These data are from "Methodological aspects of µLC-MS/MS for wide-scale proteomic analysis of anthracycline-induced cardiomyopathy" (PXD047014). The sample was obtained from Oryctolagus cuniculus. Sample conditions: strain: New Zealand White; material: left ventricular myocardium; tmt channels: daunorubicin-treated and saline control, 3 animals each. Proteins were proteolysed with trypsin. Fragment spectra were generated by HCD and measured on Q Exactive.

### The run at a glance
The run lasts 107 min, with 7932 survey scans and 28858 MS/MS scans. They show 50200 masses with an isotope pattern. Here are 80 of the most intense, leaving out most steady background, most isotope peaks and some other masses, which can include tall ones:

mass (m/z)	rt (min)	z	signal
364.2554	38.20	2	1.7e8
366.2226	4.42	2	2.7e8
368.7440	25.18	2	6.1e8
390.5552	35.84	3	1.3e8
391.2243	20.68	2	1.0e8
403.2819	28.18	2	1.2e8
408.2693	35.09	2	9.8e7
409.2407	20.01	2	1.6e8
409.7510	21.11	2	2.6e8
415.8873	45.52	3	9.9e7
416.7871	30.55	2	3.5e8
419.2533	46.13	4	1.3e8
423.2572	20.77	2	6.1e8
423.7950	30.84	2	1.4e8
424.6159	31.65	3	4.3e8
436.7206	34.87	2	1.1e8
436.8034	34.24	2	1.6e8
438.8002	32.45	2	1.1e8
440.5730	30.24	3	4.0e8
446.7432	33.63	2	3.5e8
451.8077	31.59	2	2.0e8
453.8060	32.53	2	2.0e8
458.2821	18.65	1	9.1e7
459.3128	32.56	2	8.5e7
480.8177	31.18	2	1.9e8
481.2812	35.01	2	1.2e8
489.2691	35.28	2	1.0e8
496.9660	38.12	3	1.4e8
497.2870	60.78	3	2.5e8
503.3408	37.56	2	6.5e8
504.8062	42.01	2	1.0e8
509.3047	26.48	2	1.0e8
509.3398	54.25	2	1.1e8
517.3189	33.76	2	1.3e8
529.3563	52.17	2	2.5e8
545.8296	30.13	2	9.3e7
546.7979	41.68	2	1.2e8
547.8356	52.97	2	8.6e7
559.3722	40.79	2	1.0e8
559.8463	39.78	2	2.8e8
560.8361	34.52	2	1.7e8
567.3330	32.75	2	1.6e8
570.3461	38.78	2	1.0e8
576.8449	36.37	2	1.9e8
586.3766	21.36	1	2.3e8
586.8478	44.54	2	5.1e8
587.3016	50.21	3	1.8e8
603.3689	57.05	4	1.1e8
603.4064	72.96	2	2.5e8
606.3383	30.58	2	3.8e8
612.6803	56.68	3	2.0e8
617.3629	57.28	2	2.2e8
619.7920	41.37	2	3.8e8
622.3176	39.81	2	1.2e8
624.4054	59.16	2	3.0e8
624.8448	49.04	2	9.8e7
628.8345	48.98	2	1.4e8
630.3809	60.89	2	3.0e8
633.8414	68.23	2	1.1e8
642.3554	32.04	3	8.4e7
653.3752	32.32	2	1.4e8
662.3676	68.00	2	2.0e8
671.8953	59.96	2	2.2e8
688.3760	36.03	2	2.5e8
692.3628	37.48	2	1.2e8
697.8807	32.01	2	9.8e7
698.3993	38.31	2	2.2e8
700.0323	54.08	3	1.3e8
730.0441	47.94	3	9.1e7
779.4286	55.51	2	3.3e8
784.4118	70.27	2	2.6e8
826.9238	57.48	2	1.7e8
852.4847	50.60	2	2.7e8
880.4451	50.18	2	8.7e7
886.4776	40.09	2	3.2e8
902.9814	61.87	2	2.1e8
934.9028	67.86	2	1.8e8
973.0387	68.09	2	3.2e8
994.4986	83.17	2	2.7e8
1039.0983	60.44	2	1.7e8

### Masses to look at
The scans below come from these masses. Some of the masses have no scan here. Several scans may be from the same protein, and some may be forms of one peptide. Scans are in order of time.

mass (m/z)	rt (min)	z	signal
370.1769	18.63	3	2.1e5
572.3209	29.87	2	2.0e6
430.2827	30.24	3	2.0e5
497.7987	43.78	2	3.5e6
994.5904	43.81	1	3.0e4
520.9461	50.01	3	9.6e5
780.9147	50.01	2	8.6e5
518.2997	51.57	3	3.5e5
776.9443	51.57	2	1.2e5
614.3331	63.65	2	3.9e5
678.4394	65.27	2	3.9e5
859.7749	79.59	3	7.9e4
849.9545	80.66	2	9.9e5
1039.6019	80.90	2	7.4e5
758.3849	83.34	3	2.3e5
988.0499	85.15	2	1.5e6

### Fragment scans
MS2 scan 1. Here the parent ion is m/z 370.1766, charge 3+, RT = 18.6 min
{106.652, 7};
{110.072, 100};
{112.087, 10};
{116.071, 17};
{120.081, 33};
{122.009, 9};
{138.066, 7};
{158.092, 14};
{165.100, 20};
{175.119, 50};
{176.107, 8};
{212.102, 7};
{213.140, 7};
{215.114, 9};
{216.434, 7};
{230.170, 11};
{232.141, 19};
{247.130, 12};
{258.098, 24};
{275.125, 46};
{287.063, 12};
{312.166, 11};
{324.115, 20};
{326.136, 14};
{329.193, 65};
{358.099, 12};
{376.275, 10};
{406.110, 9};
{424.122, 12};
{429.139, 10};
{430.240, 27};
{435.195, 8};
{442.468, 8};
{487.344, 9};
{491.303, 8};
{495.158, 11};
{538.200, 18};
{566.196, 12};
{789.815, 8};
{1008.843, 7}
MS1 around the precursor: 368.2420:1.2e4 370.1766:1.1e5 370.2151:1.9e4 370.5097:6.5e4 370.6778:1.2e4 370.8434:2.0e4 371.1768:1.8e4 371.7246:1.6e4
Explained peaks: 175.119 [y1+], 232.141 [y2+], 329.193 [y3+], 165.100 [y3++], 430.240 [y4+], 275.125 [b2+], 138.066 [b2++], 424.122 [b3+], 495.158 [b4+], 566.196 [b5+], 158.092 [y1-NH3+], 215.114 [y2-NH3+], 312.166 [y3-NH3+], 406.110 [b3-H2O+], 247.130 [a2+], 538.200 [a5+], 287.063 [int HC[+45.9877]], 358.099 [int HC[+45.9877]A], 429.139 [int HC[+45.9877]AA], 110.072 [imm. H], 112.087 [imm. R-NH3]
Call: HHC[+45.9877]AAITPGR (confidence 0.99)

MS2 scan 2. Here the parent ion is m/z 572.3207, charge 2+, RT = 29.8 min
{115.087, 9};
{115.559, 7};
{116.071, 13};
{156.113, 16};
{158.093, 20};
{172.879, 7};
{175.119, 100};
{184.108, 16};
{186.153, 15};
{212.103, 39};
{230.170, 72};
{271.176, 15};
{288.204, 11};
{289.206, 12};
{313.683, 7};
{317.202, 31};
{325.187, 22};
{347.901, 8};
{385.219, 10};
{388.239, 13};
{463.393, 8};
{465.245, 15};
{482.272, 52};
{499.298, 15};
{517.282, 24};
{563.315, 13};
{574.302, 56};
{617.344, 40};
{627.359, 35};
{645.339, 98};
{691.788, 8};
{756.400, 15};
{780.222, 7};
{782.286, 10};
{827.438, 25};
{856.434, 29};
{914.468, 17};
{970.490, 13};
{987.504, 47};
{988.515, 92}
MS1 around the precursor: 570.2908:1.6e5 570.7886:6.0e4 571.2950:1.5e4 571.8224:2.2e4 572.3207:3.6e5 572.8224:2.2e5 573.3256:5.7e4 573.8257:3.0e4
Explained peaks: 175.119 [y1+], 288.204 [y2+], 499.298 [y4+], 627.359 [y6+], 756.400 [y7+], 827.438 [y8+], 317.202 [b1+], 388.239 [b2+], 517.282 [b3+], 574.302 [b4+], 645.339 [b5+], 856.434 [b7+], 158.093 [y1-NH3+], 271.176 [y2-NH3+], 385.219 [y3-NH3+], 482.272 [y4-NH3+], 289.206 [a1+], 617.344 [a5+], 563.315 [p-H2O++], 184.108 [int PN-CO], 212.103 [int PN], 325.187 [int PNL], 230.170 [tag ion]
Call: [+229.1629]-SAEGAPNLR (confidence 0.99)

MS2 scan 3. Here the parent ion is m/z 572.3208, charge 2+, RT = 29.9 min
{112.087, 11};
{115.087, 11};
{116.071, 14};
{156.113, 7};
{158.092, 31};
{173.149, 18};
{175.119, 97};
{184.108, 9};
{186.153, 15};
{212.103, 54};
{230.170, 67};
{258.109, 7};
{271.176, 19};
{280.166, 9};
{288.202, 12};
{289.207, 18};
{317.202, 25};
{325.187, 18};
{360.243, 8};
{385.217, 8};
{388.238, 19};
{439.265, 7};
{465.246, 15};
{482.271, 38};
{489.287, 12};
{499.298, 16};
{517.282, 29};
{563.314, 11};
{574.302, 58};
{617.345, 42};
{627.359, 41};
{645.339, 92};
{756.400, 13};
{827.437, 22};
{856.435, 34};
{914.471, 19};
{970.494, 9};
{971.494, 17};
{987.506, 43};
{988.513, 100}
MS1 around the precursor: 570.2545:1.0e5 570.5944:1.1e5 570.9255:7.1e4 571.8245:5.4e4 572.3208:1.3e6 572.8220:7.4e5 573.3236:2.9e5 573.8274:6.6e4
Same precursor as scan 2 and at about the same time. The peaks in common include that scan's b5+, b7+, y1+, y2+, y4+, y6+, y7+ and y8+.
Explained peaks: 175.119 [y1+], 288.202 [y2+], 499.298 [y4+], 627.359 [y6+], 756.400 [y7+], 827.437 [y8+], 317.202 [b1+], 388.238 [b2+], 517.282 [b3+], 574.302 [b4+], 645.339 [b5+], 856.435 [b7+], 158.092 [y1-NH3+], 271.176 [y2-NH3+], 385.217 [y3-NH3+], 482.271 [y4-NH3+], 289.207 [a1+], 360.243 [a2+], 489.287 [a3+], 617.345 [a5+], 563.314 [p-H2O++], 184.108 [int PN-CO], 212.103 [int PN], 258.109 [int AEG], 325.187 [int PNL], 112.087 [imm. R-NH3], 230.170 [tag ion]
Call: [+229.1629]-SAEGAPNLR (confidence 0.99)

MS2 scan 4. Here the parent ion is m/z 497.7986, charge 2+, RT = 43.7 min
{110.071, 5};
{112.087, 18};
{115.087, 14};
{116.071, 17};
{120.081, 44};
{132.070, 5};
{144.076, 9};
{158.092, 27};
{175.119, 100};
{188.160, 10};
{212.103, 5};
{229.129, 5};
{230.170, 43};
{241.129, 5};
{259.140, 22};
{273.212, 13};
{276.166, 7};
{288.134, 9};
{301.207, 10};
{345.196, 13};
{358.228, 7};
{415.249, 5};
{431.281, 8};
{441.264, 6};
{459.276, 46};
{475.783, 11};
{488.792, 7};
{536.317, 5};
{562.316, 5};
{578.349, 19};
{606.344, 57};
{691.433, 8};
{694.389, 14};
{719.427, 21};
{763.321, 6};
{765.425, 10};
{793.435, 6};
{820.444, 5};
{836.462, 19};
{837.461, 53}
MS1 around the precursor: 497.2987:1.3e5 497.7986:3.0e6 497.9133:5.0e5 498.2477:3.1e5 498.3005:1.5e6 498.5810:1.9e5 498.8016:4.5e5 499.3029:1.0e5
Explained peaks: 175.119 [y1+], 276.166 [y2+], 536.317 [y4+], 694.389 [y6+], 301.207 [b1+], 358.228 [b2+], 459.276 [b3+], 606.344 [b4+], 719.427 [b5+], 158.092 [y1-NH3+], 259.140 [y2-NH3+], 441.264 [b3-H2O+], 273.212 [a1+], 431.281 [a3+], 578.349 [a4+], 691.433 [a5+], 488.792 [p-H2O++], 112.087 [imm. R-NH3], 120.081 [imm. F], 230.170 [tag ion]
Call: [+229.1629]-AGTFLTR (confidence 0.99)

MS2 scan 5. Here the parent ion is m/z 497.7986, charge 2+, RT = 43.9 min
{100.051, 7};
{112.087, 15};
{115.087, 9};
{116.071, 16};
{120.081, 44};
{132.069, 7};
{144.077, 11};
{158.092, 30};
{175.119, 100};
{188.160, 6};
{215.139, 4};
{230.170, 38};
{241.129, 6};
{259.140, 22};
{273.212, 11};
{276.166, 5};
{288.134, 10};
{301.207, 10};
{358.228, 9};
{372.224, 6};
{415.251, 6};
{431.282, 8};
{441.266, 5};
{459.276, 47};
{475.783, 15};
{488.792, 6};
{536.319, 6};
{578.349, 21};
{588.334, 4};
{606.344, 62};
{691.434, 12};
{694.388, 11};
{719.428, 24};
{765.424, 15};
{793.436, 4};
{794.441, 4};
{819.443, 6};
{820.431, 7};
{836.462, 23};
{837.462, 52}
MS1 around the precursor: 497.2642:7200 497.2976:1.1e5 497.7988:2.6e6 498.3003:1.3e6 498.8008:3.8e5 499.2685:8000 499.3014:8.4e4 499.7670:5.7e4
The same precursor as scan 4 and at about the same time. The peaks in common include that scan's b2+, b3+, b4+, b5+, y1+, y2+, y4+ and y6+.
Explained peaks: 175.119 [y1+], 276.166 [y2+], 536.319 [y4+], 694.388 [y6+], 301.207 [b1+], 358.228 [b2+], 459.276 [b3+], 606.344 [b4+], 719.428 [b5+], 158.092 [y1-NH3+], 259.140 [y2-NH3+], 372.224 [y3-NH3+], 441.266 [b3-H2O+], 588.334 [b4-H2O+], 273.212 [a1+], 431.282 [a3+], 578.349 [a4+], 691.434 [a5+], 488.792 [p-H2O++], 215.139 [int LT], 112.087 [imm. R-NH3], 120.081 [imm. F], 230.170 [tag ion]
Call: [+229.1629]-AGTFLTR (confidence 0.99)

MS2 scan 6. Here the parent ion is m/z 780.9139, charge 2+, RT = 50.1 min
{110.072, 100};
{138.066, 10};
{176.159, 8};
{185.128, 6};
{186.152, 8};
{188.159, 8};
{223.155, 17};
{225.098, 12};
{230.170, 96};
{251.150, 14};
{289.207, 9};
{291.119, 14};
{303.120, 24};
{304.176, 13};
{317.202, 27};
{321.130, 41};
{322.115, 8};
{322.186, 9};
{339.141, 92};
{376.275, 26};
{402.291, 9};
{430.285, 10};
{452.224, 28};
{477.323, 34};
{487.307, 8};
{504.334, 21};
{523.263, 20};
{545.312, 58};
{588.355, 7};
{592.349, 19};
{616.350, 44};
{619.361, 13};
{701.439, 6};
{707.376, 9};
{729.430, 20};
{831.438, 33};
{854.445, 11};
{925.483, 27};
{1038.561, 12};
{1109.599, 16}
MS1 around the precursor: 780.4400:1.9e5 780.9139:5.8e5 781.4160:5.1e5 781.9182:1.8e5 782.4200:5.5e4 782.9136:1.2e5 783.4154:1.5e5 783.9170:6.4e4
Explained peaks: 376.275 [y1+], 477.323 [y2+], 592.349 [y3+], 925.483 [y6+], 1038.561 [y7+], 1109.599 [y8+], 339.141 [b3+], 452.224 [b4+], 523.263 [b5+], 707.376 [b7+], 854.445 [b8+], 321.130 [b3-H2O+], 322.115 [b3-NH3+], 185.128 [int IA], 223.155 [int HI-CO], 225.098 [int SH], 251.150 [int HI], 322.186 [int HIA], 110.072 [imm. H], 230.170 [tag ion]
Call: NSHIAIAFDDTK[+229.1629] (confidence 0.99)

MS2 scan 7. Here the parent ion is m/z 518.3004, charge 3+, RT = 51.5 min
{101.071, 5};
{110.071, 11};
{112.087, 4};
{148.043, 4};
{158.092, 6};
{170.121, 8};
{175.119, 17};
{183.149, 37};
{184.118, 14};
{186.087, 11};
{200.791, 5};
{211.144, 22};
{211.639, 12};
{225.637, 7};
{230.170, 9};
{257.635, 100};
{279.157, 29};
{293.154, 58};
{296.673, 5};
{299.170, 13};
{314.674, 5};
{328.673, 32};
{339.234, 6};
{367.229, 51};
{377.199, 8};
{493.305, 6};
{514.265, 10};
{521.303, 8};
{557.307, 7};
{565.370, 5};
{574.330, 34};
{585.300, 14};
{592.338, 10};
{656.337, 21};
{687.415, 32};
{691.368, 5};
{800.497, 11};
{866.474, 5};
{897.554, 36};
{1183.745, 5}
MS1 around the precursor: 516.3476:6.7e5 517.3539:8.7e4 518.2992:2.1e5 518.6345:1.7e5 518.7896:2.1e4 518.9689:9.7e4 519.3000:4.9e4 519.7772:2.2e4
Explained peaks: 175.119 [y1+], 574.330 [y5+], 687.415 [y6+], 800.497 [y7+], 897.554 [y8+], 367.229 [b1+], 184.118 [b1++], 514.265 [b2+], 257.635 [b2++], 585.300 [b3+], 293.154 [b3++], 656.337 [b4+], 328.673 [b4++], 377.199 [b5++], 866.474 [b6+], 158.092 [y1-NH3+], 279.157 [y5-NH3++], 521.303 [b3-CH4SO+], 592.338 [b4-CH4SO+], 339.234 [a1+], 557.307 [a3+], 183.149 [int PL-CO], 186.087 [int GQ], 211.144 [int PL], 299.170 [int IGQ], 101.071 [imm. Q], 110.071 [imm. H], 112.087 [imm. R-NH3], 230.170 [tag ion]
Call: [+229.1629]-HM[+15.9949]AAPLIGQLTR (confidence 0.99)

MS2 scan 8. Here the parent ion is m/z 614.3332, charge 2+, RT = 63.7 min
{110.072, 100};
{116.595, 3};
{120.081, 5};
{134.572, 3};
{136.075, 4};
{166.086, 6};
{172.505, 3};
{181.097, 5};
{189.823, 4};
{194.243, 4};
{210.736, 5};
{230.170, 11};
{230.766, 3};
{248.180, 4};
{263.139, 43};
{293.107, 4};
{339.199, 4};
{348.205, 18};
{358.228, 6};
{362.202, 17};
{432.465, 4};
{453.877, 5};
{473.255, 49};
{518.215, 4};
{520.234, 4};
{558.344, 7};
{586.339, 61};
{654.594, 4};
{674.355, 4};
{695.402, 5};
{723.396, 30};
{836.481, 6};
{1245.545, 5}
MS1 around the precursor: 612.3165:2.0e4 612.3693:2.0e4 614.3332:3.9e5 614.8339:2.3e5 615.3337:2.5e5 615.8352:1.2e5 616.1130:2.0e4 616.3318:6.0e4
Explained peaks: 166.086 [y1+], 263.139 [y2+], 358.228 [b1+], 473.255 [b2+], 586.339 [b3+], 723.396 [b4+], 362.202 [b4++], 836.481 [b5+], 558.344 [a3+], 695.402 [a4+], 110.072 [imm. H], 120.081 [imm. F], 230.170 [tag ion]
Call: [+229.1629]-QDLHLEPF (confidence 0.99)

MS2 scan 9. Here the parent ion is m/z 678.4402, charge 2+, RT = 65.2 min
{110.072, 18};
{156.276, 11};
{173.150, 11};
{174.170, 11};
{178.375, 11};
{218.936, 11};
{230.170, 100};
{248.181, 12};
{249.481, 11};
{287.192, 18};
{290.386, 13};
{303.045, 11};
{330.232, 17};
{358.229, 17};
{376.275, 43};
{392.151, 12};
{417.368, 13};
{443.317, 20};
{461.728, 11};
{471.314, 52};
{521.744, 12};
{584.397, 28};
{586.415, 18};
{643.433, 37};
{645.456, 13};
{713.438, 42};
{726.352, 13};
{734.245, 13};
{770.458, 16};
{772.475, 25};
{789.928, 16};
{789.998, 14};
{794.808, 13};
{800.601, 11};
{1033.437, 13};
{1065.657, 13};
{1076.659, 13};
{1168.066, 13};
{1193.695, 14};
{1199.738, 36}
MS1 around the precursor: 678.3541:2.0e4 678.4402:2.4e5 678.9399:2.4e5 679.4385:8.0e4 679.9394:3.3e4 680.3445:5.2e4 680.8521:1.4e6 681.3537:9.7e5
Explained peaks: 376.275 [y1+], 586.415 [y3+], 643.433 [y4+], 772.475 [y5+], 287.192 [b1+], 358.229 [b2+], 471.314 [b3+], 584.397 [b4+], 713.438 [b5+], 770.458 [b6+], 330.232 [a2+], 443.317 [a3+], 230.170 [tag ion]
Call: [+229.1629]-GALLEGPLK[+229.1629] (confidence 0.99)

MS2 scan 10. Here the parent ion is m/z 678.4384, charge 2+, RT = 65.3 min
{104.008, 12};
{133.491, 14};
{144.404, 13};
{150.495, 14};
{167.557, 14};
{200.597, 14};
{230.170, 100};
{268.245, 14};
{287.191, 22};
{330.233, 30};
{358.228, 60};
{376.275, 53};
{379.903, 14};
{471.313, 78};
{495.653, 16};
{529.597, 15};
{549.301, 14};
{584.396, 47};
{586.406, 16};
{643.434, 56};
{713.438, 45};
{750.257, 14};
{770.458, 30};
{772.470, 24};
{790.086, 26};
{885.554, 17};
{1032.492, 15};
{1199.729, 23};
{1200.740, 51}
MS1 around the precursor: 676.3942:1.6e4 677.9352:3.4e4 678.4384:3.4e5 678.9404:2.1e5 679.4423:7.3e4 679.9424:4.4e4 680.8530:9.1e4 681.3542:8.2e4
Same precursor as scan 9 and at about the same time. The peaks in common include that scan's b3+, b4+, b5+, b6+, y1+, y3+, y4+ and y5+.
Explained peaks: 376.275 [y1+], 586.406 [y3+], 643.434 [y4+], 772.470 [y5+], 885.554 [y6+], 287.191 [b1+], 358.228 [b2+], 471.313 [b3+], 584.396 [b4+], 713.438 [b5+], 770.458 [b6+], 330.233 [a2+], 230.170 [tag ion]
Call: [+229.1629]-GALLEGPLK[+229.1629] (confidence 0.99)

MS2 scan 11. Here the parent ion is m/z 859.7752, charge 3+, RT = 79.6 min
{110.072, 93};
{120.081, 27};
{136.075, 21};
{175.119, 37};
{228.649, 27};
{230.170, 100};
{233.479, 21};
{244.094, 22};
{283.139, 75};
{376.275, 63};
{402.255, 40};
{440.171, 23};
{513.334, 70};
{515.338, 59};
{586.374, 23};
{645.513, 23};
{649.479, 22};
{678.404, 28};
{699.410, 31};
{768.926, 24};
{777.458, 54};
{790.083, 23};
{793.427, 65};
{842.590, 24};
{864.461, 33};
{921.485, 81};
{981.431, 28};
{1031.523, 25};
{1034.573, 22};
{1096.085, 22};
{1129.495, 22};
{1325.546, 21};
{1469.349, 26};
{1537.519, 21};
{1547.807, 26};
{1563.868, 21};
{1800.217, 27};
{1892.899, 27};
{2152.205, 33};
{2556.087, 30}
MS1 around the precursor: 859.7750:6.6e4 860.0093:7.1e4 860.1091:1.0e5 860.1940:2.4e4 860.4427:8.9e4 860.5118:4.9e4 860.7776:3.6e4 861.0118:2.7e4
Explained peaks: 376.275 [y1+], 513.334 [y2+], 699.410 [y3+], 402.255 [b2+], 515.338 [b3+], 678.404 [b4+], 793.427 [b5+], 864.461 [b6+], 921.485 [b7+], 1034.573 [b8+], 244.094 [int DAG], 283.139 [int PGQ], 110.072 [imm. H], 136.075 [imm. Y], 230.170 [tag ion]
Call: [+229.1629]-TAIYDAGIPGQLC[+45.9877]DGQWHK[+229.1629] (confidence 0.99)

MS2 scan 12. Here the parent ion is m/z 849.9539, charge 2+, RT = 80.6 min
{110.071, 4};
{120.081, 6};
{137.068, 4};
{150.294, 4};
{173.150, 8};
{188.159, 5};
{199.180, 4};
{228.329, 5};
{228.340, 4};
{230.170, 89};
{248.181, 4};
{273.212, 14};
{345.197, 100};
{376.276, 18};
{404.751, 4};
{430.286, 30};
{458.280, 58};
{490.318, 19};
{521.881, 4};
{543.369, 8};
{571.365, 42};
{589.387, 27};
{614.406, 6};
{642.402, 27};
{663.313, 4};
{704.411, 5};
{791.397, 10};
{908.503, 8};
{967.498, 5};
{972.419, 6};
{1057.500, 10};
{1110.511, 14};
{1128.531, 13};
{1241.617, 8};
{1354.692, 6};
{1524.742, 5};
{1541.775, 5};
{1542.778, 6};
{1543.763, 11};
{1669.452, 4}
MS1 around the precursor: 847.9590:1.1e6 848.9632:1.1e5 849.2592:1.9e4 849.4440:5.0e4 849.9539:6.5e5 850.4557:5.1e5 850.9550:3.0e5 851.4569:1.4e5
Explained peaks: 376.276 [y1+], 490.318 [y2+], 589.387 [y3+], 704.411 [y4+], 908.503 [y6+], 1057.500 [y7+], 1128.531 [y8+], 1241.617 [y9+], 1354.692 [y10+], 345.197 [b1+], 458.280 [b2+], 571.365 [b3+], 642.402 [b4+], 791.397 [b5+], 1110.511 [b8+], 430.286 [a2+], 543.369 [a3+], 614.406 [a4+], 120.081 [imm. F], 230.170 [tag ion]
Call: [+229.1629]-DIIAC[+45.9877]GFDVNK[+229.1629] (confidence 0.99)

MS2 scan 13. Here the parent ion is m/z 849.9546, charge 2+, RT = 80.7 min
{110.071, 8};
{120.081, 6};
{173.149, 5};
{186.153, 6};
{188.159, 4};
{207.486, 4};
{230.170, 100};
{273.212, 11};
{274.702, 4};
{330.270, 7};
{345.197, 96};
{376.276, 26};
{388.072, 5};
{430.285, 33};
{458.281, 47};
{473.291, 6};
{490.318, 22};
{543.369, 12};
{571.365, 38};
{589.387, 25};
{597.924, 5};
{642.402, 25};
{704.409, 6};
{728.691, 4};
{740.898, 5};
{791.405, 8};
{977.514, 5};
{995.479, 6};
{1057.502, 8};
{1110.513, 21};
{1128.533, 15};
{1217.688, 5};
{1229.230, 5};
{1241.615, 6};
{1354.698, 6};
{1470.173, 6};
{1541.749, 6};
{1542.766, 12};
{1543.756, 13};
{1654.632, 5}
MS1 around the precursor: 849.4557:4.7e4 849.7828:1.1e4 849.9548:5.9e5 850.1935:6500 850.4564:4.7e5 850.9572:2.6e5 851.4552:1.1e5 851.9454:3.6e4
The same precursor as scan 12 and at about the same time. The peaks in common include that scan's y1+, y2+, y3+, y4+, y7+, y8+, y9+ and y10+.
Explained peaks: 376.276 [y1+], 490.318 [y2+], 589.387 [y3+], 704.409 [y4+], 1057.502 [y7+], 1128.533 [y8+], 1241.615 [y9+], 1354.698 [y10+], 345.197 [b1+], 458.281 [b2+], 571.365 [b3+], 642.402 [b4+], 791.405 [b5+], 995.479 [b7+], 1110.513 [b8+], 473.291 [y2-NH3+], 430.285 [a2+], 543.369 [a3+], 120.081 [imm. F], 230.170 [tag ion]
Call: [+229.1629]-DIIAC[+45.9877]GFDVNK[+229.1629] (confidence 0.99)

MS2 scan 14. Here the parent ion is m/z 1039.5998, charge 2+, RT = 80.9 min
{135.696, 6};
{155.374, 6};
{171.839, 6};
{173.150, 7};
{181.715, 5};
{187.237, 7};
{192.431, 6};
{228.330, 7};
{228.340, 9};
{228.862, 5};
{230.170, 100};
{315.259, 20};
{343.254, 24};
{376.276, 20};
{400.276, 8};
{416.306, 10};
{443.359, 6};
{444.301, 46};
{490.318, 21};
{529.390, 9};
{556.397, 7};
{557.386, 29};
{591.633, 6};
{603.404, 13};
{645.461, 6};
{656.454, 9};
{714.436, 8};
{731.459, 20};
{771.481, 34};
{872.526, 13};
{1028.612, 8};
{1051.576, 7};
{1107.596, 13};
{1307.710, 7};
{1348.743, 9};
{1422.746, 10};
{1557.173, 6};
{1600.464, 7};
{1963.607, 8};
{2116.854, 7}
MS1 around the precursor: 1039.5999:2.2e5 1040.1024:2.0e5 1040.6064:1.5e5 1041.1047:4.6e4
Explained peaks: 376.276 [y1+], 490.318 [y2+], 603.404 [y3+], 731.459 [y4+], 1107.596 [y8+], 1307.710 [y10+], 1422.746 [y11+], 343.254 [b1+], 444.301 [b2+], 557.386 [b3+], 656.454 [b4+], 771.481 [b5+], 872.526 [b6+], 1028.612 [b8+], 714.436 [y4-NH3+], 315.259 [a1+], 416.306 [a2+], 529.390 [a3+], 230.170 [tag ion]
Call: [+229.1629]-LTIVDTVGFGDQINK[+229.1629] (confidence 0.99)

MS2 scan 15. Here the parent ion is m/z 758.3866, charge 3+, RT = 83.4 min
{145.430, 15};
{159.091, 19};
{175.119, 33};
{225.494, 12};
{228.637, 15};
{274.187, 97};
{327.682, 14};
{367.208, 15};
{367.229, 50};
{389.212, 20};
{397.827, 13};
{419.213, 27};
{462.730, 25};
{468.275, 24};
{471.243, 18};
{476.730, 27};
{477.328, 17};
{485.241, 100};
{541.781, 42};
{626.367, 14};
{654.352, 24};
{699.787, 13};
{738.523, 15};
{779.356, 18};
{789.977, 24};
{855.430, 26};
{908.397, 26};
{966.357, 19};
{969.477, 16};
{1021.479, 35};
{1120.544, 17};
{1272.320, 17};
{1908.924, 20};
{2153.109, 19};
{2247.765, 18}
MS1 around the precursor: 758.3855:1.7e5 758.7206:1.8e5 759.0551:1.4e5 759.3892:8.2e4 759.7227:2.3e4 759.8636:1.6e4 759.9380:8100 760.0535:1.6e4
Explained peaks: 175.119 [y1+], 274.187 [y2+], 389.212 [y3+], 779.356 [y6+], 908.397 [y7+], 1021.479 [y8+], 1120.544 [y9+], 367.229 [b1+], 468.275 [b2+], 654.352 [b3+], 327.682 [b3++], 855.430 [b5+], 969.477 [b6+], 485.241 [b6++], 541.781 [b7++], 419.213 [b5-H2O++], 476.730 [b6-NH3++], 626.367 [a3+], 159.091 [imm. W]
Call: [+229.1629]-HTWSNNLAVLEC[+45.9877]LQDVR (confidence 0.99)

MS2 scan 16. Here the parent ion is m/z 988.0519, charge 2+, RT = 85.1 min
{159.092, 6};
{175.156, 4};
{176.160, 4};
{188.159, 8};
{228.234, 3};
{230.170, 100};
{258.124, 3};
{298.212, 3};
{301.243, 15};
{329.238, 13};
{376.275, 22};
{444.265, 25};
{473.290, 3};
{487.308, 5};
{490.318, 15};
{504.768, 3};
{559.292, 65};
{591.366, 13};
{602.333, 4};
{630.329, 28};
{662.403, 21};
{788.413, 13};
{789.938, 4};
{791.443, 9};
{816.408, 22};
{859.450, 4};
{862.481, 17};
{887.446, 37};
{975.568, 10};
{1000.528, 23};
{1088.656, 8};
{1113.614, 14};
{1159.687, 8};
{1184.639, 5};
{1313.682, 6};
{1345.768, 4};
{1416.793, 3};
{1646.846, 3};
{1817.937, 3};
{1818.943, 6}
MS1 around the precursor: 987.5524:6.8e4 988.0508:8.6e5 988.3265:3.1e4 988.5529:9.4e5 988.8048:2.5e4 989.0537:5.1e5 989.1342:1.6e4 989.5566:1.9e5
Explained peaks: 376.275 [y1+], 490.318 [y2+], 591.366 [y3+], 662.403 [y4+], 791.443 [y5+], 862.481 [y6+], 975.568 [y7+], 1088.656 [y8+], 1159.687 [y9+], 1345.768 [y10+], 1416.793 [y11+], 1646.846 [y13+], 329.238 [b1+], 444.265 [b2+], 559.292 [b3+], 630.329 [b4+], 816.408 [b5+], 887.446 [b6+], 1000.528 [b7+], 1113.614 [b8+], 1184.639 [b9+], 1313.682 [b10+], 473.290 [y2-NH3+], 301.243 [a1+], 602.333 [a4+], 788.413 [a5+], 859.450 [a6+], 258.124 [int AW], 298.212 [int ALL], 159.092 [imm. W], 230.170 [tag ion]
Call: [+229.1629]-VDDAWALLAEATNK[+229.1629] (confidence 0.99)

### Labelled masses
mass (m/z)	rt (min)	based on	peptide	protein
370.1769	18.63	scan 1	HHC[+45.9877]AAITPGR	GLG1
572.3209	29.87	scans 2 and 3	[+229.1629]-SAEGAPNLR	LTBP2
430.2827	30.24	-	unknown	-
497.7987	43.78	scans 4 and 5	[+229.1629]-AGTFLTR	LAMA2
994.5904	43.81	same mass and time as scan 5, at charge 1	[+229.1629]-AGTFLTR	LAMA2
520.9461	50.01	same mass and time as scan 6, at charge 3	NSHIAIAFDDTK[+229.1629]	LAMA2
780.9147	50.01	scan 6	NSHIAIAFDDTK[+229.1629]	LAMA2
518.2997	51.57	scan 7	[+229.1629]-HM[+15.9949]AAPLIGQLTR	LAMA2
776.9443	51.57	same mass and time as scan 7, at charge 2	[+229.1629]-HM[+15.9949]AAPLIGQLTR	LAMA2
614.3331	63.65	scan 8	[+229.1629]-QDLHLEPF	LAMA2
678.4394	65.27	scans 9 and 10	[+229.1629]-GALLEGPLK[+229.1629]	LTBP2
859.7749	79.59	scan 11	[+229.1629]-TAIYDAGIPGQLC[+45.9877]DGQWHK[+229.1629]	LAMA2
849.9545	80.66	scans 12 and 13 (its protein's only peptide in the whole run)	[+229.1629]-DIIAC[+45.9877]GFDVNK[+229.1629]	WARS1 (rests on one peptide)
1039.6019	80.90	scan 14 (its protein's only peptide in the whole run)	[+229.1629]-LTIVDTVGFGDQINK[+229.1629]	SEPTIN11 (rests on one peptide)
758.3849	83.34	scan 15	[+229.1629]-HTWSNNLAVLEC[+45.9877]LQDVR	GLG1
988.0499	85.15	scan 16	[+229.1629]-VDDAWALLAEATNK[+229.1629]	LAMA2

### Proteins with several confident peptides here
- Scans 1 and 15: 2 peptides of Golgi apparatus protein 1 (GLG1, G1SJQ2). These scans cover residues 128-144 and 1076-1085 of its 1225 residues.
- Scans 2, 3, 9 and 10: 2 peptides of Latent-transforming growth factor beta-binding protein 2 (LTBP2, G1T6Q0). These scans cover residues 236-244 and 429-437 of its 1809 residues.
- Scans 4, 5, 6, 7, 8, 11 and 16: 6 peptides of Laminin subunit alpha-2 (LAMA2, G1SX80). These scans cover residues 336-342, 1230-1237, 1294-1305, 1787-1800, 2775-2786 and 3013-3031 of its 3126 residues.